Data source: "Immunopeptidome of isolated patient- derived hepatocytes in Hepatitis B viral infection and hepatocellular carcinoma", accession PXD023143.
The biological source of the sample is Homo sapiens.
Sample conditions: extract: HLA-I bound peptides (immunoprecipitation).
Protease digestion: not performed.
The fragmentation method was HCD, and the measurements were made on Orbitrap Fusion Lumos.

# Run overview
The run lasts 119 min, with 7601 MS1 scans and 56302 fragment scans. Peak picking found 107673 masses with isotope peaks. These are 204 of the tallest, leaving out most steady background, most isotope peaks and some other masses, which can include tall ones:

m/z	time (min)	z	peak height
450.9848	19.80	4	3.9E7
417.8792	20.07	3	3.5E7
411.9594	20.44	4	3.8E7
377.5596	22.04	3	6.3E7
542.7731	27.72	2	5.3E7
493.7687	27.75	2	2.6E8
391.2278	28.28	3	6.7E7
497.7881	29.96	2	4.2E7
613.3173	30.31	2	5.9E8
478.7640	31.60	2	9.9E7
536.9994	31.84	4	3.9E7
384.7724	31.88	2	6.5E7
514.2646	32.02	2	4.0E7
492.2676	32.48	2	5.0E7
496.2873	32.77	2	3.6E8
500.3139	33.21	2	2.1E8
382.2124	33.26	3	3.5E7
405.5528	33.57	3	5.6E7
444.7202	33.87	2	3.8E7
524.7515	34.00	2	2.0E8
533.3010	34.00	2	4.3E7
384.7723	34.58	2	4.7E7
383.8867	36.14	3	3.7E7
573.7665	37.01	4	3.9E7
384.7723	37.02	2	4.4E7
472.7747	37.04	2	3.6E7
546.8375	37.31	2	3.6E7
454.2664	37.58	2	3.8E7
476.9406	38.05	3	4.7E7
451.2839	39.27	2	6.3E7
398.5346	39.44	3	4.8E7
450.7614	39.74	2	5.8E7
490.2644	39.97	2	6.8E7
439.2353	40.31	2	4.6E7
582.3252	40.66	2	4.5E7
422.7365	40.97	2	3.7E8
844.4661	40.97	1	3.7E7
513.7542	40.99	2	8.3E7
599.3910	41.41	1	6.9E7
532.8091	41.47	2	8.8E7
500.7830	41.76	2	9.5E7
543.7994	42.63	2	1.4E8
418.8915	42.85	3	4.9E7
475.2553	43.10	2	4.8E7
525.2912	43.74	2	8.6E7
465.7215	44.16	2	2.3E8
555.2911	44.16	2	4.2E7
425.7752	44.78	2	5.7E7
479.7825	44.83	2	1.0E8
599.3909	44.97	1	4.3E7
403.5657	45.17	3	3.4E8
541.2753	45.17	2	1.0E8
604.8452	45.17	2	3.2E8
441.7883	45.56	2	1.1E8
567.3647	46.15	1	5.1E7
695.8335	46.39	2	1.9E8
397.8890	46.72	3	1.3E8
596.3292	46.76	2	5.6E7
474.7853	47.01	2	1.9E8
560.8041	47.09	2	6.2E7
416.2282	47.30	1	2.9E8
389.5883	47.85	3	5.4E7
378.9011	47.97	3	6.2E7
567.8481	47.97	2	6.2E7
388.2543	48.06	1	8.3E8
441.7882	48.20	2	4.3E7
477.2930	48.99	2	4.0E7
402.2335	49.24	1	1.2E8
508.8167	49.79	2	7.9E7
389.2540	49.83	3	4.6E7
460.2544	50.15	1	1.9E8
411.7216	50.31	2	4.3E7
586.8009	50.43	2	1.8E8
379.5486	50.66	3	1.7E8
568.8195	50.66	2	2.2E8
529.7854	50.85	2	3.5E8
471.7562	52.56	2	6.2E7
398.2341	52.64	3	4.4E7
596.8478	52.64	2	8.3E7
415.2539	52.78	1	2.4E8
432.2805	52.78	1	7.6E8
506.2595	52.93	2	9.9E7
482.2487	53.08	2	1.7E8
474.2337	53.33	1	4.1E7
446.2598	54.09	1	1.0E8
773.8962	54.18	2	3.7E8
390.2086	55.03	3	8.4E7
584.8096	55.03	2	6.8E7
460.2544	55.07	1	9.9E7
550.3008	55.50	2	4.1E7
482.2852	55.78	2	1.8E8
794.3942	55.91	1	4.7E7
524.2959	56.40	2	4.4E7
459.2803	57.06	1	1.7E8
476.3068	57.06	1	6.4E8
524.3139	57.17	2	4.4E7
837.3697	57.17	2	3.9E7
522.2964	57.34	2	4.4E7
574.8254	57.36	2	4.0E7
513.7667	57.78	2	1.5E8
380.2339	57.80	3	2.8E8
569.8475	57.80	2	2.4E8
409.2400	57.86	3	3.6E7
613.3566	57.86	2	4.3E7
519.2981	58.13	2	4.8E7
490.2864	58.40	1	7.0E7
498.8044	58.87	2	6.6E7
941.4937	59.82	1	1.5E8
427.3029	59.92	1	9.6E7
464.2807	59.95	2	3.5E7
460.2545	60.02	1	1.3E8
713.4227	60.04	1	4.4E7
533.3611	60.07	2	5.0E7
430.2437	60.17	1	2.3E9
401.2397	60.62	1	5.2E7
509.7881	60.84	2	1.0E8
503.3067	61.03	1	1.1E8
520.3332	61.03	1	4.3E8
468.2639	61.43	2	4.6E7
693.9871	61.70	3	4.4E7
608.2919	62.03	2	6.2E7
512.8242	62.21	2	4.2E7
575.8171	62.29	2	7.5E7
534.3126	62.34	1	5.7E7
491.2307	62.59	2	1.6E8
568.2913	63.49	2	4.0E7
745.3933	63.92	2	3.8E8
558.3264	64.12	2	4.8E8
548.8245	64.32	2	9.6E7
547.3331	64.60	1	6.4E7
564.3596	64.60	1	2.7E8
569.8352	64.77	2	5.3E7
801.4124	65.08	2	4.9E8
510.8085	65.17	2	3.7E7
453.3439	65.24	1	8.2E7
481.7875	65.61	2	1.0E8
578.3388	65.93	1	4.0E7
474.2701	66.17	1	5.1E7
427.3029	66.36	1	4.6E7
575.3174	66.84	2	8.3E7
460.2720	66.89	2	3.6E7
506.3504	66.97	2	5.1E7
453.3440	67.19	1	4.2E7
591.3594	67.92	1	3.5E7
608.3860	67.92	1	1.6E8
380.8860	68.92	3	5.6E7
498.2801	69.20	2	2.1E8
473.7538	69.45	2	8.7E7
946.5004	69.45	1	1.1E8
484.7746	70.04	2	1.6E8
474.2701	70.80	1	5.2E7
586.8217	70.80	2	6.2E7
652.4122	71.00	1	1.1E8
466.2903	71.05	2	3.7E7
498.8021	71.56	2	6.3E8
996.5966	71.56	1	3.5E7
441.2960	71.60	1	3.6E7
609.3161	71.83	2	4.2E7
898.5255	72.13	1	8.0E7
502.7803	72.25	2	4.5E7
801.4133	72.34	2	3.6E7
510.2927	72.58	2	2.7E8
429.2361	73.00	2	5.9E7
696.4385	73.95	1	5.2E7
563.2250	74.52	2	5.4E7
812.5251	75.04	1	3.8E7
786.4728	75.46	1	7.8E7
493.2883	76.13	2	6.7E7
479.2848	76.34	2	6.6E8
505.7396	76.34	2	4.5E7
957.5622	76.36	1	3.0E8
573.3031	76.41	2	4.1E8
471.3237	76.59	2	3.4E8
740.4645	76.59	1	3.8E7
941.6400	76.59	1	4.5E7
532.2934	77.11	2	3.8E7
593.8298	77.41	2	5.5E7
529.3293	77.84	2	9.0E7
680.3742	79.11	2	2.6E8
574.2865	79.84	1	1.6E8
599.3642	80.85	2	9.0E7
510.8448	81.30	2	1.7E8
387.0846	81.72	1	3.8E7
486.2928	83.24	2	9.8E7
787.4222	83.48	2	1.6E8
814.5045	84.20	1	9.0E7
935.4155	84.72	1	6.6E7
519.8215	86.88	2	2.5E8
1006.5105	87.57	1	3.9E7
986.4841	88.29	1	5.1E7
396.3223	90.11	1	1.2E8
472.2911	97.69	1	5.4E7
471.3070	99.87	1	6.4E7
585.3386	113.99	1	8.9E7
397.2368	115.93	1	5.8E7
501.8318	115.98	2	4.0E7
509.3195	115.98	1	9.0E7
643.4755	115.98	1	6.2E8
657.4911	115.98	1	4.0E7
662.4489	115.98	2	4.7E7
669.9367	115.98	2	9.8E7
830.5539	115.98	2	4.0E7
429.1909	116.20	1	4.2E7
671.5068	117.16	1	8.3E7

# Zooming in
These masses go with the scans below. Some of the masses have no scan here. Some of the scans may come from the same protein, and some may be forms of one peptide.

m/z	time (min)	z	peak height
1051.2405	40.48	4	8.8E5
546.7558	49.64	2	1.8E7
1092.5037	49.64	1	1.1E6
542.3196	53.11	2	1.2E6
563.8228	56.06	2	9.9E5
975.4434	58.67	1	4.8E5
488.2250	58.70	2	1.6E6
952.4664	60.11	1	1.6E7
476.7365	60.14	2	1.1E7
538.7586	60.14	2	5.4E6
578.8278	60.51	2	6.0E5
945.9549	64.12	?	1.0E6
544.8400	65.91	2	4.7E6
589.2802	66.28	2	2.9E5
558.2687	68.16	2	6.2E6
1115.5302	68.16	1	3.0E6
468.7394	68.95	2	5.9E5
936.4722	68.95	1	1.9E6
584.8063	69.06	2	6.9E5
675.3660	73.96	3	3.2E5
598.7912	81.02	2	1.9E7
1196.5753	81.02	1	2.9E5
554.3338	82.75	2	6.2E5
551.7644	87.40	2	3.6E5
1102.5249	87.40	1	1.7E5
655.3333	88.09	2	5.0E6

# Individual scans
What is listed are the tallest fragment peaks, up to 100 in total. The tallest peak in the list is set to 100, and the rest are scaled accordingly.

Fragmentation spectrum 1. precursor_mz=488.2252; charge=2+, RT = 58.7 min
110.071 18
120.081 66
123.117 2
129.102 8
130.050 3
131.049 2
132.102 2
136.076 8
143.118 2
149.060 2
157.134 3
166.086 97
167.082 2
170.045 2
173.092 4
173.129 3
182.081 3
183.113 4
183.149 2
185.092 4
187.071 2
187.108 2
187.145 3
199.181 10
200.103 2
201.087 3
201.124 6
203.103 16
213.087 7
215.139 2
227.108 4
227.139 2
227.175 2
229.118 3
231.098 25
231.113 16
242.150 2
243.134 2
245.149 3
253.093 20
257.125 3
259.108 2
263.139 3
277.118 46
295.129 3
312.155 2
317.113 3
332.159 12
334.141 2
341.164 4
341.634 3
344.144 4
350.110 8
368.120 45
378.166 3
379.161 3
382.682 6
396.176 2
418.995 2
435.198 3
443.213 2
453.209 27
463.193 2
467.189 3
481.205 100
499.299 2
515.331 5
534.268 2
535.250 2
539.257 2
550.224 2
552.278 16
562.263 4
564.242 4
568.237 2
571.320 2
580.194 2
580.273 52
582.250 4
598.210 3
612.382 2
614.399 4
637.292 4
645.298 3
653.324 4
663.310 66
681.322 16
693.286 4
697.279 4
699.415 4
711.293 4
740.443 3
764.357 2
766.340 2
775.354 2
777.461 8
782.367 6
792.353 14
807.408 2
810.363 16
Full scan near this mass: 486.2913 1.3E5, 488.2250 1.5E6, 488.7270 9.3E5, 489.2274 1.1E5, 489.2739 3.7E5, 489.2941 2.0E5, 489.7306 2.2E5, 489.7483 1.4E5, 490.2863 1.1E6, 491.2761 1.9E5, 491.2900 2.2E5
Interpreted peaks:
166.086: y1
295.129: y2
396.176: y3
253.093: b2
368.120: b3
481.205: b4
580.273: b5
681.322: b6
341.164: b6^2
810.363: b7
277.118: y2-H2O
378.166: y3-H2O
350.110: b3-H2O
463.193: b4-H2O
562.263: b5-H2O
663.310: b6-H2O
332.159: b6-H2O^2
792.353: b7-H2O
453.209: a4
552.278: a5
653.324: a6
782.367: a7
173.129: int(VT-CO)
183.113: int(VT-H2O)
201.124: int(VT)
203.103: int(TE-CO)
213.087: int(TE-H2O)
229.118: int(DI)
231.098: int(TE)
344.144: int(DDI)
443.213: int(DDIV)
110.071: imm H
120.081: imm F
Peptide matches:
1) HDDIVTEF (99%)

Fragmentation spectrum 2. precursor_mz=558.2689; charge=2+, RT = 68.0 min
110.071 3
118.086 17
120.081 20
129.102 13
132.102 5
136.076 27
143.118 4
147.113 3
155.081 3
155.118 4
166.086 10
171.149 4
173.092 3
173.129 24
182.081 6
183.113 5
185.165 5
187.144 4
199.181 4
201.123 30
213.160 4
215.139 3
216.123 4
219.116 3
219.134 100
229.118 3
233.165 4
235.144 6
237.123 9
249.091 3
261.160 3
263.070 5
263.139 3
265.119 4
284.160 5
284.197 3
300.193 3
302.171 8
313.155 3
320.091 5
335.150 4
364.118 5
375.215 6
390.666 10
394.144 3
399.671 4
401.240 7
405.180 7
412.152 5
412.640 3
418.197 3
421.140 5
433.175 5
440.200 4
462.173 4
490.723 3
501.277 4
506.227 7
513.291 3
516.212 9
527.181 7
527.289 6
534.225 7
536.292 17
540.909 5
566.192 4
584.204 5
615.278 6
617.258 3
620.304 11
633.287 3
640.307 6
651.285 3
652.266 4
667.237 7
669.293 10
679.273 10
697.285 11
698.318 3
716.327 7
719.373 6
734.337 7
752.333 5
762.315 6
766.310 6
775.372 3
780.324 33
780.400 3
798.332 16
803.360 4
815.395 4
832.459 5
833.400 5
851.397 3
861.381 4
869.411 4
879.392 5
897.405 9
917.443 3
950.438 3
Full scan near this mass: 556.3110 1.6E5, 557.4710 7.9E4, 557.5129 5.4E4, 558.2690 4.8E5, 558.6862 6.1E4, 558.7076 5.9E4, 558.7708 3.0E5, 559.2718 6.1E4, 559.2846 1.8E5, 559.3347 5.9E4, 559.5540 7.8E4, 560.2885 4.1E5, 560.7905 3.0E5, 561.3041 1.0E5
Interpreted peaks:
118.086: y1
219.134: y2
265.119: b2
412.152: b3
527.181: b4
584.204: b5
697.285: b6
798.332: b7
897.405: b8
201.123: y2-H2O
300.193: y3-H2O
401.240: y4-H2O
833.400: y8-H2O
394.144: b3-H2O
566.192: b5-H2O
633.287: b6-CH4SO
679.273: b6-H2O
734.337: b7-CH4SO
780.324: b7-H2O
879.392: b8-H2O
237.123: a2
669.293: a6
869.411: a8
187.144: int(IT-CO)
215.139: int(IT)
249.091: int(TM(ox))
263.070: int(M(ox)D)
284.160: int(TVT-H2O)
302.171: int(TVT)
320.091: int(M(ox)DG)
364.118: int(TM(ox)D)
421.140: int(TM(ox)DG)
433.175: int(M(ox)DGI)
136.076: imm Y
Peptide matches:
1) YTM(ox)DGITVTV (99%)

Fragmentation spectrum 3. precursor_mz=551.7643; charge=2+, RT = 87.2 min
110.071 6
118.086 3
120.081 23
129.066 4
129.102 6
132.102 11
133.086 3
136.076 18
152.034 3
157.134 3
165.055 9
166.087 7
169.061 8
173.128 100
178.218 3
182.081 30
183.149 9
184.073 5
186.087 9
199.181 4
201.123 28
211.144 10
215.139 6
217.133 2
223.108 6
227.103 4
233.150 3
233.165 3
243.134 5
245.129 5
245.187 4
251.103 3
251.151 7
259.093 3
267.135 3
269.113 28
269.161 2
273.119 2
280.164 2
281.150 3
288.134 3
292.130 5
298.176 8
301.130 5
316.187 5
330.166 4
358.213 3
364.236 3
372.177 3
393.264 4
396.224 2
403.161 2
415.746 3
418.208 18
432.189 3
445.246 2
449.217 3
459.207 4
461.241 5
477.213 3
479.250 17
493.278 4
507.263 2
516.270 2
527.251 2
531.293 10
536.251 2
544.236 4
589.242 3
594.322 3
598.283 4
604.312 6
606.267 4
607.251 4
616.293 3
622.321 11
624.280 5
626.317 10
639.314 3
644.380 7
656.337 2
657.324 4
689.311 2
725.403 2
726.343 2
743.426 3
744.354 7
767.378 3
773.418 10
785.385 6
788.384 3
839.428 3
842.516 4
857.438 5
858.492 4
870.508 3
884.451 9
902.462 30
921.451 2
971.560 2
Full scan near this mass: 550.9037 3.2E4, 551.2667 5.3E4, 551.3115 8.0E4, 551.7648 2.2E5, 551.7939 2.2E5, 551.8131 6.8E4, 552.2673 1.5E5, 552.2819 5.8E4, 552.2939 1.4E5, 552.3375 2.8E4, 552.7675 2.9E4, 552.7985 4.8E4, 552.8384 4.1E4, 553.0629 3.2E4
Interpreted peaks:
182.081: y1
269.113: y2
479.250: y4
626.317: y5
186.087: b2
273.119: b3
477.213: b5
624.280: b6
921.451: b9
251.103: y2-H2O
461.241: y4-H2O
169.061: b2-NH3
606.267: b6-H2O
607.251: b6-NH3
449.217: a5
280.164: int(PLS-H2O)
292.130: int(SGF)
298.176: int(PLS)
358.213: int(FPL)
445.246: int(FPLS)
120.081: imm F
136.076: imm Y
Peptide matches:
1) GQSGFFPLSY (99%)

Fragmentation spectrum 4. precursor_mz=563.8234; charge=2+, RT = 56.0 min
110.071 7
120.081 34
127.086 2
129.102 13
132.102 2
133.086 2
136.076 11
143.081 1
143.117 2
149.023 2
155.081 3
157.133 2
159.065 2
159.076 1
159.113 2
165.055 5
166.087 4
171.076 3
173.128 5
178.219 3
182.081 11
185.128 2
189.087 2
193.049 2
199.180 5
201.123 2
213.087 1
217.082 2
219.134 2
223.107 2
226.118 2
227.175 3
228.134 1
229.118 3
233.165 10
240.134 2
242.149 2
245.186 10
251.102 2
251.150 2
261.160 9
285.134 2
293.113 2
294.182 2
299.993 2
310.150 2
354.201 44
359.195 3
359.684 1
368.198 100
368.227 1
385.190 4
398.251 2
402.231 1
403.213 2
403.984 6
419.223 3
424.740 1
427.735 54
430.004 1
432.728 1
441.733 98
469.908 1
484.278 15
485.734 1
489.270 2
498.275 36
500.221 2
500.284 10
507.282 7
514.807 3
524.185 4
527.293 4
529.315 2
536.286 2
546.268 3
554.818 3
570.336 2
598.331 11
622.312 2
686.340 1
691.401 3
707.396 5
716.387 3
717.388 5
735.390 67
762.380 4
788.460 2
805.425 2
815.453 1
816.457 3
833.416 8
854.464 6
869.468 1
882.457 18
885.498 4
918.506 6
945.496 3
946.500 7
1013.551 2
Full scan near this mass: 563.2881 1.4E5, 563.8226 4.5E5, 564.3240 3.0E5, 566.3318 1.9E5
Interpreted peaks:
132.102: y1
245.186: y2
529.315: y4
885.498: y7
1013.551: y8
507.282: y8^2
242.149: b2
398.251: b3
527.293: b4
598.331: b5
735.390: b6
368.198: b6^2
882.457: b7
441.733: b7^2
498.275: b8^2
227.175: y2-H2O
359.195: b6-H2O^2
359.684: b6-NH3^2
432.728: b7-H2O^2
489.270: b8-H2O^2
570.336: a5
707.396: a6
854.464: a7
554.818: p-H2O^2
233.165: int(FL-CO)
261.160: int(FL)
285.134: int(HF)
110.071: imm H
120.081: imm F
Peptide matches:
1) IQREAHFLL (99%)

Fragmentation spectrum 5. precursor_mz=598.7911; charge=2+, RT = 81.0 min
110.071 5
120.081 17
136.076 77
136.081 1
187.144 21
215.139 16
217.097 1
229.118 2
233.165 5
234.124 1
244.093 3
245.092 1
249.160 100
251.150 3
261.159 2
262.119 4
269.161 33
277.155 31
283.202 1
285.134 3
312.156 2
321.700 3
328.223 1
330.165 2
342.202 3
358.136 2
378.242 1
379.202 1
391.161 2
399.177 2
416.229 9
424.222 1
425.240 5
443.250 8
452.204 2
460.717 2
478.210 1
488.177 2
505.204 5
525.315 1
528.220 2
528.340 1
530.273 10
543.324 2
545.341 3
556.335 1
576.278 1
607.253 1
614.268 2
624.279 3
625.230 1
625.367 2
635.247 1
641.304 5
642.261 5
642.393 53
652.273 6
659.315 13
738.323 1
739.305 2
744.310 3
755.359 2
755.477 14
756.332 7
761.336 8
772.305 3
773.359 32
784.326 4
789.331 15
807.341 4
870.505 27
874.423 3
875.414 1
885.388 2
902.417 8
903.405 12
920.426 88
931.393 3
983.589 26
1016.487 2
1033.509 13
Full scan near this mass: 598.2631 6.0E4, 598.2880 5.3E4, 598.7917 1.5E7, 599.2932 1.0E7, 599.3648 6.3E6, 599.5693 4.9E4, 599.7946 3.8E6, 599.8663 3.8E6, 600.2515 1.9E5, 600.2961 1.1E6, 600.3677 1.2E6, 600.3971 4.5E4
Interpreted peaks:
269.161: y2
416.229: y3
530.273: y4
659.315: y5
330.165: y5^2
773.359: y6
920.426: y7
460.717: y7^2
1033.509: y8
277.155: b2
424.222: b3
251.150: y2-H2O
641.304: y5-H2O
756.332: y6-NH3
902.417: y7-H2O
903.405: y7-NH3
452.204: y7-NH3^2
1016.487: y8-NH3
249.160: a2
233.165: int(LF-CO)
234.124: int(FN-CO)
244.093: int(NE)
261.159: int(LF)
262.119: int(FN)
285.134: int(FH)
358.136: int(NEN)
391.161: int(FNE)
399.177: int(NFH)
505.204: int(FNEN)
528.220: int(ENFH)
110.071: imm H
120.081: imm F
136.076: imm Y
Peptide matches:
1) YLFNENFHL (99%)
Probable second peptide in the scan: TIIDLPGITRV [z=2] - b2 215.139, b3 328.223, b4 443.250, y5 545.341, b5 556.335, y6 642.393, y7 755.477, y8 870.505, y9 983.589

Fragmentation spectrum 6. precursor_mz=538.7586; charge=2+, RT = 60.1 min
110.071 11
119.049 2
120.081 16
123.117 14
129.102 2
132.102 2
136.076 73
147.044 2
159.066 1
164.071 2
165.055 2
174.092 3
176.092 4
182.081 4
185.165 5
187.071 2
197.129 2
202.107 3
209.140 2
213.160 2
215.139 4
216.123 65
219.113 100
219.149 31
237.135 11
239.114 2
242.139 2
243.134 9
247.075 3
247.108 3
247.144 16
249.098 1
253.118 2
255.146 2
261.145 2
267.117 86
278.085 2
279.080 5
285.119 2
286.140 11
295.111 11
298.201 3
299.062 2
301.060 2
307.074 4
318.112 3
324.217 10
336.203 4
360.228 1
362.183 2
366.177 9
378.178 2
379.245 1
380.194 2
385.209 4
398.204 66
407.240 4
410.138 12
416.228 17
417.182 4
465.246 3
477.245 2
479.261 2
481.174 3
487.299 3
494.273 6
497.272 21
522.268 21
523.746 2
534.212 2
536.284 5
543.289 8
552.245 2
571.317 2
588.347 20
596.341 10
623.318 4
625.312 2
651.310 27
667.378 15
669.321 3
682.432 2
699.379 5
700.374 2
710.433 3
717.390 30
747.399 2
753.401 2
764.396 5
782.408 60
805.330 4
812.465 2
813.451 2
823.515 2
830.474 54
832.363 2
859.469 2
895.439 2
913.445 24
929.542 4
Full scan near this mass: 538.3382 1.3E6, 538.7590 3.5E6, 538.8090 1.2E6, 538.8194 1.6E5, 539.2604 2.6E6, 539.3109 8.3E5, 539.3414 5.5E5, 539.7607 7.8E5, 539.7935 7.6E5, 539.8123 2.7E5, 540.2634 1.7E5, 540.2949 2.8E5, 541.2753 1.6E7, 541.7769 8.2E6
Interpreted peaks:
132.102: y1
261.145: y2
398.204: y3
497.272: y4
596.341: y5
667.378: y6
782.408: y7
913.445: y8
295.111: b2
410.138: b3
481.174: b4
243.134: y2-H2O
380.194: y3-H2O
479.261: y4-H2O
764.396: y7-H2O
895.439: y8-H2O
267.117: a2
286.140: int(DAV)
318.112: int(MDA)
336.203: int(VVH)
366.177: int(VHE)
385.209: int(DAVV)
407.240: int(AVVH)
417.182: int(MDAV)
465.246: int(VVHE)
110.071: imm H
136.076: imm Y
Peptide matches:
1) YMDAVVHEI (99%)
Probable second peptide in the scan: FVIETARQL [z=2] - b2 247.144, b3 360.228, y4 487.299, y5 588.347, y6 717.390, y7 830.474, y8 929.542

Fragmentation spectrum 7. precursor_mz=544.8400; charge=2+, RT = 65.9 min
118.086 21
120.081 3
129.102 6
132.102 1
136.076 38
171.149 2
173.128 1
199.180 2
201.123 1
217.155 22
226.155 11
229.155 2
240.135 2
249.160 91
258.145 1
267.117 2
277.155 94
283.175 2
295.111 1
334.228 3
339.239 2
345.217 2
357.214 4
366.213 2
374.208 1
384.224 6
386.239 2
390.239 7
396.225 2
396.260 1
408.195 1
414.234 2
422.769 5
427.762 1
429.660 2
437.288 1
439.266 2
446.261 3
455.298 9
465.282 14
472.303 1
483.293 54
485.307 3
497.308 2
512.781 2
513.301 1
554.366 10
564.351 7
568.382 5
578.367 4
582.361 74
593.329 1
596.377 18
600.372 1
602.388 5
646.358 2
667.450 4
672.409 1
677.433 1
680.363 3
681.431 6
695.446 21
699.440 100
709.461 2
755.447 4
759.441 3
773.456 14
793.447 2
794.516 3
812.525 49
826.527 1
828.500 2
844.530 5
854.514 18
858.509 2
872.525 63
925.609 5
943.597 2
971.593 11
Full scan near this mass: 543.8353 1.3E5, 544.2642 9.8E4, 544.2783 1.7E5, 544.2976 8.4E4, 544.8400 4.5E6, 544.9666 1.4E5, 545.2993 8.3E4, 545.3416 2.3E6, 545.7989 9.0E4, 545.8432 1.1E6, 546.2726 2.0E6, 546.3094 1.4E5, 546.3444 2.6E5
Interpreted peaks:
118.086: y1
217.155: y2
602.388: y6
699.440: y7
812.525: y8
925.609: y9
277.155: b2
390.239: b3
672.409: b6
773.456: b7
872.525: b8
971.593: b9
681.431: y7-H2O
794.516: y8-H2O
755.447: b7-H2O
854.514: b8-H2O
427.762: b8-H2O^2
249.160: a2
844.530: a8
943.597: a9
173.128: int(TV-CO)
201.123: int(TV)
226.155: int(PK)
240.135: int(GTV-H2O)
258.145: int(GTV)
283.175: int(PKG)
339.239: int(IPK)
357.214: int(GTVV)
384.224: int(PKGT)
386.239: int(KGTV)
396.260: int(IPKG)
483.293: int(PKGTV)
582.361: int(PKGTVV)
136.076: imm Y
Peptide matches:
1) YLIPKGTVVV (99%)

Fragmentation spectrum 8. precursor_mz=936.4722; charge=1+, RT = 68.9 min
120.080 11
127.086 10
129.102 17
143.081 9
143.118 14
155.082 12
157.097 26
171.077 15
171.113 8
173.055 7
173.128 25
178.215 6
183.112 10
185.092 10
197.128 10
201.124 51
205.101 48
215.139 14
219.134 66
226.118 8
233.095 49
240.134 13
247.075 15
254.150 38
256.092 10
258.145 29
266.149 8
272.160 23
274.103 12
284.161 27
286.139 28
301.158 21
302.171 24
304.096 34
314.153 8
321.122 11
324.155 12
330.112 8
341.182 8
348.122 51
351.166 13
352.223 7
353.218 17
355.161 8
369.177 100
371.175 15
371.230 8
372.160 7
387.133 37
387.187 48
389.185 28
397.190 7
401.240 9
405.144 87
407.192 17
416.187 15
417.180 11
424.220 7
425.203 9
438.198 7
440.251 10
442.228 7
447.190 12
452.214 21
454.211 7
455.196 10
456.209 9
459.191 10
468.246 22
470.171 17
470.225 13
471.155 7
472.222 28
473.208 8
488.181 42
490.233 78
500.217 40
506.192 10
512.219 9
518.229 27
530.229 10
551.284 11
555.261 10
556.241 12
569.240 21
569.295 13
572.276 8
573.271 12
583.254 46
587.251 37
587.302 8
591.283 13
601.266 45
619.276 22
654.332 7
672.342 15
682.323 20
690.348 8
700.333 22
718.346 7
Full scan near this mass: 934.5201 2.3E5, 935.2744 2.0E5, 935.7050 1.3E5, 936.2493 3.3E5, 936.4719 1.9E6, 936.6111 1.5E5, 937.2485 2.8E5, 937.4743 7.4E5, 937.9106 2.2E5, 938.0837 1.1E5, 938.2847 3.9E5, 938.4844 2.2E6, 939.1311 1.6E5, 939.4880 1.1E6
Relative to scan 2, the neutral mass is about 179.06 Da lighter. The peaks in common include that scan's y2. Shifted by that mass: that scan's b3 to 233.095 (b2 here), b4 to 348.122 (b3 here), b5 to 405.144 (b4 here), b6 to 518.229 (b5 here), b7 to 619.276 (b6 here).
Interpreted peaks:
219.134: y2
233.095: b2
348.122: b3
405.144: b4
518.229: b5
619.276: b6
718.346: b7
201.124: y2-H2O
401.240: y4-H2O
387.133: b4-H2O
500.217: b5-H2O
601.266: b6-H2O
700.333: b7-H2O
205.101: a2
490.233: a5
591.283: a6
690.348: a7
254.150: int(GIT-H2O)
272.160: int(GIT)
284.161: int(TVT-H2O)
286.139: int(DGI)
302.171: int(TVT)
304.096: int(MDG)
371.230: int(GITV)
387.187: int(DGIT)
417.180: int(MDGI)
Peptide matches:
1) TMDGITVTV (99%)

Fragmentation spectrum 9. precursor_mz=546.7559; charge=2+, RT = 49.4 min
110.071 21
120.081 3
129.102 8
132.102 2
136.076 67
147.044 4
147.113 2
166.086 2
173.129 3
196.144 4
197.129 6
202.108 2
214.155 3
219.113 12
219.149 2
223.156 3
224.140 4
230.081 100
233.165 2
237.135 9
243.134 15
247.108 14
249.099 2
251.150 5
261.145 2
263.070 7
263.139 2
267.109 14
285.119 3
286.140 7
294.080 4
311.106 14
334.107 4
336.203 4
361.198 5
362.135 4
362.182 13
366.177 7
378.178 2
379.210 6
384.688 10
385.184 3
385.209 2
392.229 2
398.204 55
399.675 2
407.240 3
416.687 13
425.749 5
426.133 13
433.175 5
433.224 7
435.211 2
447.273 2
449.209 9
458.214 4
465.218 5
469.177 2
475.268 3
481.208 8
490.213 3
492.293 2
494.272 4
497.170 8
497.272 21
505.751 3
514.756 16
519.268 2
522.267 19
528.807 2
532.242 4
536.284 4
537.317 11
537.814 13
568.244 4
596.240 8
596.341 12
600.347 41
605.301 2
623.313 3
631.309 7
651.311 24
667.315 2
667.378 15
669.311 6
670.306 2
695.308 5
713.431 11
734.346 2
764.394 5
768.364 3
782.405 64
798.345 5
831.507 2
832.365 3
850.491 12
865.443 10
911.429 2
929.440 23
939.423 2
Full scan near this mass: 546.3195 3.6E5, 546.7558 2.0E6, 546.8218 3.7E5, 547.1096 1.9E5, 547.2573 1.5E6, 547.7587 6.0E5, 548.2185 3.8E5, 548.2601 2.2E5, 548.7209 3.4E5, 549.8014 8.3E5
Relative to scan 6, the neutral mass is about 15.99 Da heavier. Shared peaks include scan 6's y1, y2, y3, y4, y5, y6 and y7. Moved by the same mass: that scan's b2 to 311.106, b3 to 426.133, b4 to 497.170, y8 to 929.440.
Interpreted peaks:
132.102: y1
261.145: y2
398.204: y3
497.272: y4
596.341: y5
667.378: y6
782.405: y7
929.440: y8
311.106: b2
426.133: b3
497.170: b4
596.240: b5
695.308: b6
832.365: b7
416.687: b7^2
481.208: b8^2
243.134: y2-H2O
764.394: y7-H2O
865.443: y8-CH4SO
911.429: y8-H2O
247.108: b2-CH4SO
362.135: b3-CH4SO
433.175: b4-CH4SO
532.242: b5-CH4SO
631.309: b6-CH4SO
768.364: b7-CH4SO
469.177: a4
568.244: a5
667.315: a6
514.756: p-CH4SO^2
237.135: int(VH)
249.099: int(HE-H2O)
263.070: int(M(ox)D)
267.109: int(HE)
286.140: int(DAV)
334.107: int(M(ox)DA)
336.203: int(VVH)
366.177: int(VHE)
385.209: int(DAVV)
407.240: int(AVVH)
110.071: imm H
136.076: imm Y
Peptide matches:
1) YM(ox)DAVVHEI (99%)

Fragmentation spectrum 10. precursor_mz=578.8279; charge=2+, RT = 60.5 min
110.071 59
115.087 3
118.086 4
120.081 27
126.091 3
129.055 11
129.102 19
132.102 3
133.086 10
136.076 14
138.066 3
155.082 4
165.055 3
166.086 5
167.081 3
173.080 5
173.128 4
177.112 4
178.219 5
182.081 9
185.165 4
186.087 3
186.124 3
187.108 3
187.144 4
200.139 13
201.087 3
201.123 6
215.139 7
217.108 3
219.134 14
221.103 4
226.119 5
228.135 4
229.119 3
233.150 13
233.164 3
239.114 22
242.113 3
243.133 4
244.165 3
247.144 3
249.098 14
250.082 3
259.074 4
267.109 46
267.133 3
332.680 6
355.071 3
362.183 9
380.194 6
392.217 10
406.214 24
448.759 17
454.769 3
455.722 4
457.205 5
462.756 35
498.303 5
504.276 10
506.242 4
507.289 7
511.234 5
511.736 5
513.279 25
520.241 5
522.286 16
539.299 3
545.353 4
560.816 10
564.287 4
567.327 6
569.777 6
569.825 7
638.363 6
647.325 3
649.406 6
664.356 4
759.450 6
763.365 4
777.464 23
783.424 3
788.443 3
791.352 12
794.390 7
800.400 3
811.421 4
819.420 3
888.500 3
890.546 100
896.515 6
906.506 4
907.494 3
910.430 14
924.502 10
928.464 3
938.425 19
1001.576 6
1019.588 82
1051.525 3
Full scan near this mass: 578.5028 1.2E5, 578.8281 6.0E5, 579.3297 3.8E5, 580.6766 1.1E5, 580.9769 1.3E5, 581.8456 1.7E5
Interpreted peaks:
132.102: y1
233.150: y2
649.406: y5
777.464: y6
890.546: y7
1019.588: y8
267.109: b2
380.194: b3
664.356: b5
332.680: b5^2
811.421: b6
406.214: b6^2
924.502: b7
462.756: b7^2
513.279: b8^2
215.139: y2-H2O
759.450: y6-H2O
1001.576: y8-H2O
249.098: b2-H2O
362.183: b3-H2O
647.325: b5-NH3
794.390: b6-NH3
504.276: b8-H2O^2
239.114: a2
783.424: a6
896.515: a7
569.825: p-H2O^2
243.133: int(EI)
110.071: imm H
120.081: imm F
Peptide matches:
1) HEIQRFITL (99%)

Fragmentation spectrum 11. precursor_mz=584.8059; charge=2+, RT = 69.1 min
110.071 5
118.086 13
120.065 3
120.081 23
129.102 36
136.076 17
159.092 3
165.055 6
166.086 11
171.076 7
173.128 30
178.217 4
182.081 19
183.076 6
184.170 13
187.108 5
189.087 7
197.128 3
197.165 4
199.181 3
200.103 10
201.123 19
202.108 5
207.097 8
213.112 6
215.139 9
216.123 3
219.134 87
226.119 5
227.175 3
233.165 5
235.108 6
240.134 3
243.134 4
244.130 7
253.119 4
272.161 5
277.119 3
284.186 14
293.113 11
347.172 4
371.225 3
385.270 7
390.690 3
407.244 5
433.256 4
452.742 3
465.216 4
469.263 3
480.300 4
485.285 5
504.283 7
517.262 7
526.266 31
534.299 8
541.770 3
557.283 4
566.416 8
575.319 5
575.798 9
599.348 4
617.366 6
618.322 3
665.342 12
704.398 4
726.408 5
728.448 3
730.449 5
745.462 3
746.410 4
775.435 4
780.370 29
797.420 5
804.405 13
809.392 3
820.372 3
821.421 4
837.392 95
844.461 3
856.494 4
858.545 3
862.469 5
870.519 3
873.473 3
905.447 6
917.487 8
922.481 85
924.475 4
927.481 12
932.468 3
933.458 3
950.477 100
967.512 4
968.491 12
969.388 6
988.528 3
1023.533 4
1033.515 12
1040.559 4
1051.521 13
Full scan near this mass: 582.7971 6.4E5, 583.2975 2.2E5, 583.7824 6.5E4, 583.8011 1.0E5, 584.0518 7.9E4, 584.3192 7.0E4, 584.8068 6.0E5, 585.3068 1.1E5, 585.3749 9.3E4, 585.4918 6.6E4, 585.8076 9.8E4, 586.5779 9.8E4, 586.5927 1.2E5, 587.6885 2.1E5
Interpreted peaks:
118.086: y1
219.134: y2
433.256: b3
534.299: b4
665.342: b5
780.370: b6
390.690: b6^2
837.392: b7
950.477: b8
1051.521: b9
526.266: b9^2
201.123: y2-H2O
371.225: y4-H2O
820.372: b7-NH3
932.468: b8-H2O
933.458: b8-NH3
1033.515: b9-H2O
517.262: b9-H2O^2
809.392: a7
922.481: a8
1023.533: a9
575.798: p-H2O^2
197.128: int(IT-H2O)
215.139: int(IT)
272.161: int(GIT)
136.076: imm Y
Peptide matches:
1) RLYTMDGITV (99%)
Probable second peptide in the scan: SLDKFLASVST [z=2] - y1 120.065, y2 207.097, b6 704.398, b7 775.435, b8 862.469, y9 967.512

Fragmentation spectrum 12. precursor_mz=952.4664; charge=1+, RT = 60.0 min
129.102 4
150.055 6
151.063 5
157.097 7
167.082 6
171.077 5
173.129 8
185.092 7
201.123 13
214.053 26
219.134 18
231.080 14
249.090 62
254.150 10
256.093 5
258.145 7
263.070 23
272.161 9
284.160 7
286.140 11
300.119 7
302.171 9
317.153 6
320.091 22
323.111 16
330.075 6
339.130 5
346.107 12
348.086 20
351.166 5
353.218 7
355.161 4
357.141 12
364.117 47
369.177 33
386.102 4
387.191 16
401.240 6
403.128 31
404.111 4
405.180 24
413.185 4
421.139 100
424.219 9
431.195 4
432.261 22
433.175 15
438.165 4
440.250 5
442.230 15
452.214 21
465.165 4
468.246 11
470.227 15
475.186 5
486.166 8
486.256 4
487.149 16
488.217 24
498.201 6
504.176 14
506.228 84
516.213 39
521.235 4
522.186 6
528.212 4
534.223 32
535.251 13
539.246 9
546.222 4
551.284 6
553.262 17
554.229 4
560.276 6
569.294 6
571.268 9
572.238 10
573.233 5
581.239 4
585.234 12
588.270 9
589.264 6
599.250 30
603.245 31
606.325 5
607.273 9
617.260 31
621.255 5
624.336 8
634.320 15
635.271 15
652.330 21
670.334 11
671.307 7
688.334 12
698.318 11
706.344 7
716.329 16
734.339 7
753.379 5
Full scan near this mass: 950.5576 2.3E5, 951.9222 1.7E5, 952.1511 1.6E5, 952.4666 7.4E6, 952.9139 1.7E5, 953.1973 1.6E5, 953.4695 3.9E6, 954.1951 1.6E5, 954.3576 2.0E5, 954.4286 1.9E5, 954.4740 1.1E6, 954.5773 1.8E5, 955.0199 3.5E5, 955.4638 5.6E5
Against scan 8, this peptide measures about 15.99 Da heavier. Shared peaks include scan 8's y2. Shifted by that mass: that scan's b2 to 249.090, b3 to 364.117, b4 to 421.139, b5 to 534.223, b6 to 635.271.
Interpreted peaks:
219.134: y2
249.090: b2
364.117: b3
421.139: b4
534.223: b5
635.271: b6
734.339: b7
201.123: y2-H2O
401.240: y4-H2O
185.092: b2-CH4SO
300.119: b3-CH4SO
357.141: b4-CH4SO
403.128: b4-H2O
470.227: b5-CH4SO
516.213: b5-H2O
571.268: b6-CH4SO
617.260: b6-H2O
716.329: b7-H2O
506.228: a5
607.273: a6
706.344: a7
254.150: int(GIT-H2O)
272.161: int(GIT)
284.160: int(TVT-H2O)
286.140: int(DGI)
302.171: int(TVT)
320.091: int(M(ox)DG)
433.175: int(M(ox)DGI)
Peptide matches:
1) TM(ox)DGITVTV (99%)

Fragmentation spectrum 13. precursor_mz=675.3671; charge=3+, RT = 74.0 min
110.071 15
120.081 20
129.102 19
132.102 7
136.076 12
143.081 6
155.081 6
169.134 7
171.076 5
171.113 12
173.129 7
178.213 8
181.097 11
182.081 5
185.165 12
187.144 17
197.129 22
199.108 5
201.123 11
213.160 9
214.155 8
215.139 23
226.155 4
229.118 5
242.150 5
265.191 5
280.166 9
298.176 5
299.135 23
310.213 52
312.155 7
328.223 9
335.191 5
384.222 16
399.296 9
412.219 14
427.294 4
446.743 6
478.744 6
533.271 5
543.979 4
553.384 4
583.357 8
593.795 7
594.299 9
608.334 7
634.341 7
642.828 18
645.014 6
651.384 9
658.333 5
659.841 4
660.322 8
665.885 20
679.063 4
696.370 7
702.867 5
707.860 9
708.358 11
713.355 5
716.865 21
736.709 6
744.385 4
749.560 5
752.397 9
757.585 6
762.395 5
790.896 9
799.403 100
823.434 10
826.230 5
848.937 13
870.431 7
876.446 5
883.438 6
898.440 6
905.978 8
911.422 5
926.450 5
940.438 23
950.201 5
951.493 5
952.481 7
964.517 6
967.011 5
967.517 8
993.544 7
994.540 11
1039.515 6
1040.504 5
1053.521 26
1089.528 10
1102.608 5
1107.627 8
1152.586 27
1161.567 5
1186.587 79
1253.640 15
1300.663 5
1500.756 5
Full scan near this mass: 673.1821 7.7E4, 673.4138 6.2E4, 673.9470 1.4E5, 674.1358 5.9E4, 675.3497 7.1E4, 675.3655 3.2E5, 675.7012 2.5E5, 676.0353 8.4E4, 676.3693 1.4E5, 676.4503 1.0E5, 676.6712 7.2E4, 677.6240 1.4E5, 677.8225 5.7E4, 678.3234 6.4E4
Interpreted peaks:
752.397: y6
823.434: y7
412.219: y7^2
952.481: y8
1089.528: y9
1186.587: y10
593.795: y10^2
1500.756: y13
799.403: y14^2
848.937: y15^2
215.139: b2
328.223: b3
427.294: b4
790.896: y14-NH3^2
197.129: b2-H2O
310.213: b3-H2O
187.144: a2
399.296: a4
299.135: int(PSN)
110.071: imm H
120.081: imm F
594.299: y10^2 iso1
Peptide matches:
1) ITLVPSNLPHEATRDTIF (99%)

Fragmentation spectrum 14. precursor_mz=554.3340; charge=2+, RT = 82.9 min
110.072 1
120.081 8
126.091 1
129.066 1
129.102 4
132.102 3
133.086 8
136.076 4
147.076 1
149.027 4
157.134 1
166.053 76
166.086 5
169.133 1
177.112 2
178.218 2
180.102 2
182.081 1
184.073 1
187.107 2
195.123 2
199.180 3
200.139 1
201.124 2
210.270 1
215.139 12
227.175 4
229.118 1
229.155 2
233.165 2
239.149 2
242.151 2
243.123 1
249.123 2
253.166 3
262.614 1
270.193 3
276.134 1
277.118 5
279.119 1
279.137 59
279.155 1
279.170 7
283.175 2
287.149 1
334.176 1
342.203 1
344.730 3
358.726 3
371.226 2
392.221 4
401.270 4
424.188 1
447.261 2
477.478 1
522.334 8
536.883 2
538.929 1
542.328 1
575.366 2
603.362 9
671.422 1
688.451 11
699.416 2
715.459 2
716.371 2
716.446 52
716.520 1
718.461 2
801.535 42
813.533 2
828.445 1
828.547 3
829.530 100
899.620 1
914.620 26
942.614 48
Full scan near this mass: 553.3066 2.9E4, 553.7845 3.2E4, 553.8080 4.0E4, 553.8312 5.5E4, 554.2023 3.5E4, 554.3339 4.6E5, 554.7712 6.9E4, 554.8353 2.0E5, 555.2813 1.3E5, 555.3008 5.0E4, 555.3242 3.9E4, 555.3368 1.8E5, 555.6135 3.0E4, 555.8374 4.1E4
Interpreted peaks:
166.053: y1
279.137: y2
392.221: y3
270.193: b2
603.362: b5
716.446: b6
358.726: b6^2
829.530: b7
942.614: b8
215.139: y2-CH4SO
253.166: b2-NH3
699.416: b6-NH3
575.366: a5
688.451: a6
801.535: a7
914.620: a8
522.334: p-CH4SO^2
199.180: int(LL-CO)
227.175: int(LL)
334.176: int(YGL)
447.261: int(YGLL)
136.076: imm Y
Peptide matches:
1) LRYGLLILM(ox) (99%)

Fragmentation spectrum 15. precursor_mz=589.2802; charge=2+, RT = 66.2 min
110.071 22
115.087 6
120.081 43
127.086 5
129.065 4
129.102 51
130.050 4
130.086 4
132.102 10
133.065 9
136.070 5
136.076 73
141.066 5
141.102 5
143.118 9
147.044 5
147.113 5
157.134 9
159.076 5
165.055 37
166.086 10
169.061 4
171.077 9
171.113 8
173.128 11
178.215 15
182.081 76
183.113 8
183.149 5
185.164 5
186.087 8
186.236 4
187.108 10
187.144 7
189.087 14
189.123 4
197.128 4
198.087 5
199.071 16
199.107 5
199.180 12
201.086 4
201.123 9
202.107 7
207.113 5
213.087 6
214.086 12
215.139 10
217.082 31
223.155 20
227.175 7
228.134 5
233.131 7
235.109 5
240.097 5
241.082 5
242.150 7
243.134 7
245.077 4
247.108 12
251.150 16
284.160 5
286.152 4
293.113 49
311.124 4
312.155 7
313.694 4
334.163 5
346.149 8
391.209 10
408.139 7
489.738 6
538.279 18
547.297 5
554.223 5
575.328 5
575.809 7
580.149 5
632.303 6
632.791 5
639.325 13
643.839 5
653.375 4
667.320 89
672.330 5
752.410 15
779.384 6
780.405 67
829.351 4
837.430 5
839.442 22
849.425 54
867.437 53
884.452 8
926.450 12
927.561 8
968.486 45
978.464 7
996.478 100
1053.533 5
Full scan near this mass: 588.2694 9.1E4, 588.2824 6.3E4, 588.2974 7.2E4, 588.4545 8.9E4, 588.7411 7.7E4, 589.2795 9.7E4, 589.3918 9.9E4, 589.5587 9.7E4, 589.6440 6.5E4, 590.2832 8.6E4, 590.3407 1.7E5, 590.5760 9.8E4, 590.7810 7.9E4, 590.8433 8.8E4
Interpreted peaks:
182.081: y1
311.124: y2
391.209: b3
538.279: b4
667.320: b5
334.163: b5^2
780.405: b6
867.437: b7
996.478: b8
293.113: y2-H2O
849.425: b7-H2O
978.464: b8-H2O
489.738: b8-H2O^2
639.325: a5
752.410: a6
839.442: a7
968.486: a8
173.128: int(LS-CO)
183.113: int(LS-H2O)
189.087: int(SE-CO)
199.071: int(SE-H2O)
201.123: int(LS)
207.113: int(AY-CO)
215.139: int(EL-CO)
217.082: int(SE)
235.109: int(AY)
243.134: int(EL)
120.081: imm F
136.076: imm Y
Peptide matches:
1) RAYFELSEY (95%)

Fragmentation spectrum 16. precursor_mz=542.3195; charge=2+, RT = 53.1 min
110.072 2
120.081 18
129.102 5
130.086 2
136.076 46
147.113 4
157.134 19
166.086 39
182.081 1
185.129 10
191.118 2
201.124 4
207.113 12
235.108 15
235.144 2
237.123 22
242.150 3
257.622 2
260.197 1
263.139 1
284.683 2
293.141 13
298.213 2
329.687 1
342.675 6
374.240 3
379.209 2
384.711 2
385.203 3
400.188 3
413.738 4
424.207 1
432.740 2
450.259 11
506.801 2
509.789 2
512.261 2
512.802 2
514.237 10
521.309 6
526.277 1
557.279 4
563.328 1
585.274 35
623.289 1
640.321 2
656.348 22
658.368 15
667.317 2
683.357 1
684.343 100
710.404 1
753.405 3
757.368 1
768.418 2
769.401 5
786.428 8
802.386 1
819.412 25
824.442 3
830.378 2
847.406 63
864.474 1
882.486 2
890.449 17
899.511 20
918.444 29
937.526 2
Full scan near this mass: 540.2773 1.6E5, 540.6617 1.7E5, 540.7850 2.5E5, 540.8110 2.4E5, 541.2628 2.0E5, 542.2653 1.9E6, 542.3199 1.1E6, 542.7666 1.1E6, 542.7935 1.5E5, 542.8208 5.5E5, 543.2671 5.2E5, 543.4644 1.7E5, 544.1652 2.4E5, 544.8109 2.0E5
Interpreted peaks:
147.113: y1
260.197: y2
374.240: y3
521.309: y4
658.368: y5
329.687: y5^2
786.428: y6
899.511: y7
450.259: y7^2
506.801: y8^2
185.129: b2
298.213: b3
563.328: b5
710.404: b6
824.442: b7
937.526: b8
129.102: y1-H2O
130.086: y1-NH3
769.401: y6-NH3
385.203: y6-NH3^2
882.486: y7-NH3
157.134: a2
379.209: int(LQH)
512.261: int(HFNL)
526.277: int(LQHF)
110.072: imm H
120.081: imm F
Peptide matches:
1) AILQHFNLK (99%)
Probable second peptide in the scan: RENNAVYAF [z=2] - y1 166.086, y2 237.123, y3 400.188, b4 514.237, b5 585.274, b6 684.343, b7 847.406, b8 918.444

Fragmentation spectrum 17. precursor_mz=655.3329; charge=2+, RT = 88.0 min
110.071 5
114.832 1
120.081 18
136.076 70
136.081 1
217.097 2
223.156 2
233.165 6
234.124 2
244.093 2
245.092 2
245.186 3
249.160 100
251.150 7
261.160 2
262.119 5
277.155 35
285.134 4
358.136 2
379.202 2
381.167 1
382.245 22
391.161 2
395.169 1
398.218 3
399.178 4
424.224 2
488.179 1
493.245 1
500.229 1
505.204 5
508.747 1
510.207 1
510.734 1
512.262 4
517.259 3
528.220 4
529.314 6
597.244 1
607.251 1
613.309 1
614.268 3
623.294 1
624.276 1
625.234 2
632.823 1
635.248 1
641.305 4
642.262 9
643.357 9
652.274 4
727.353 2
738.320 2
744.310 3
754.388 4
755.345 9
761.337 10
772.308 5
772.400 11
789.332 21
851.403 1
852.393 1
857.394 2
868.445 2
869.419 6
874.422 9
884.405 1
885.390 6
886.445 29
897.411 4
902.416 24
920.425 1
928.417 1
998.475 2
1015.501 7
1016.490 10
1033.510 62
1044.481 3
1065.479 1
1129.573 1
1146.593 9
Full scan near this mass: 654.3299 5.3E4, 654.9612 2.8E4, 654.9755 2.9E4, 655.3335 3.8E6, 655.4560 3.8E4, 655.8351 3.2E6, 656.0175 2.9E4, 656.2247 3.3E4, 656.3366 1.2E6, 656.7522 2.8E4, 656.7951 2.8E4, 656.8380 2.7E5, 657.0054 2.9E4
Against scan 5, this peptide measures about 113.08 Da heavier. Shared peaks include scan 5's b2 and b3. Moved by the same mass: that scan's y2 to 382.245 (y3 here), y3 to 529.314 (y4 here), y4 to 643.357 (y5 here), y5 to 772.400 (y6 here), y6 to 886.445 (y7 here).
Interpreted peaks:
245.186: y2
382.245: y3
529.314: y4
643.357: y5
772.400: y6
886.445: y7
1033.510: y8
517.259: y8^2
1146.593: y9
277.155: b2
424.224: b3
928.417: b7
1065.479: b8
754.388: y6-H2O
869.419: y7-NH3
1015.501: y8-H2O
1016.490: y8-NH3
508.747: y8-NH3^2
1129.573: y9-NH3
249.160: a2
223.156: int(HL-CO)
233.165: int(LF-CO)
234.124: int(FN-CO)
244.093: int(NE)
251.150: int(HL)
261.160: int(LF)
262.119: int(FN)
285.134: int(FH)
358.136: int(NEN)
391.161: int(FNE)
398.218: int(FHL)
399.178: int(NFH)
505.204: int(FNEN)
512.262: int(NFHL)
528.220: int(ENFH)
110.071: imm H
120.081: imm F
136.076: imm Y
Peptide matches:
1) YLFNENFHLL (99%)

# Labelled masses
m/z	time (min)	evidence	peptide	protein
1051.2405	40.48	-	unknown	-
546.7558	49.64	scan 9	YM(ox)DAVVHEI	CYP2E1
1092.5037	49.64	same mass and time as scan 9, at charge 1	YM(ox)DAVVHEI	CYP2E1
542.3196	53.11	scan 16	AILQHFNLK	CYP2E1
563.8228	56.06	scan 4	IQREAHFLL	CYP2E1
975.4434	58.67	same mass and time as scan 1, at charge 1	HDDIVTEF	CDC27
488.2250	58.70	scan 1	HDDIVTEF	CDC27
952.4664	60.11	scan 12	TM(ox)DGITVTV	CYP2E1
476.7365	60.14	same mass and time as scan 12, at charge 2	TM(ox)DGITVTV	CYP2E1
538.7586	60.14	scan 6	YMDAVVHEI	CYP2E1
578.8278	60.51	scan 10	HEIQRFITL	CYP2E1
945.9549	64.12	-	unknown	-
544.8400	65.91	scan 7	YLIPKGTVVV	CYP2E1
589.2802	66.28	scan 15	RAYFELSEY	CDC27
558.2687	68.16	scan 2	YTM(ox)DGITVTV	CYP2E1
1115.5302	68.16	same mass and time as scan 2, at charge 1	YTM(ox)DGITVTV	CYP2E1
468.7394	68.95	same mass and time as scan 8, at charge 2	TMDGITVTV	CYP2E1
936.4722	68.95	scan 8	TMDGITVTV	CYP2E1
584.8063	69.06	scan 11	RLYTMDGITV	CYP2E1
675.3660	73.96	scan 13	ITLVPSNLPHEATRDTIF	CYP2E1
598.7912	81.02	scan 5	YLFNENFHL	CYP2E1
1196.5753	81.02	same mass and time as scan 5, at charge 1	YLFNENFHL	CYP2E1
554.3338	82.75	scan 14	LRYGLLILM(ox)	CYP2E1
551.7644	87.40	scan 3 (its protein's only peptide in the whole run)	GQSGFFPLSY	SH3GL1 (rests on one peptide)
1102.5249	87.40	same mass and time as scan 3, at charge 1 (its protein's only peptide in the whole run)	GQSGFFPLSY	SH3GL1 (rests on one peptide)
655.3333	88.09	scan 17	YLFNENFHLL	CYP2E1

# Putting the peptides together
- Scans 1 and 15: 2 peptides of Cell division cycle protein 27 homolog (CDC27, P30260). These scans cover residues 103-110 and 507-515 of its 824 residues.
- Scans 2, 4, 5, 6, 7, 8, 9, 10, 11, 12, 13, 14, 16 and 17: 12 peptides of Cytochrome P450 2E1 (CYP2E1, P05181). These scans cover residues 147-155, 201-210, 282-293, 308-316, 349-378, 381-390 and 453-461 of its 493 residues.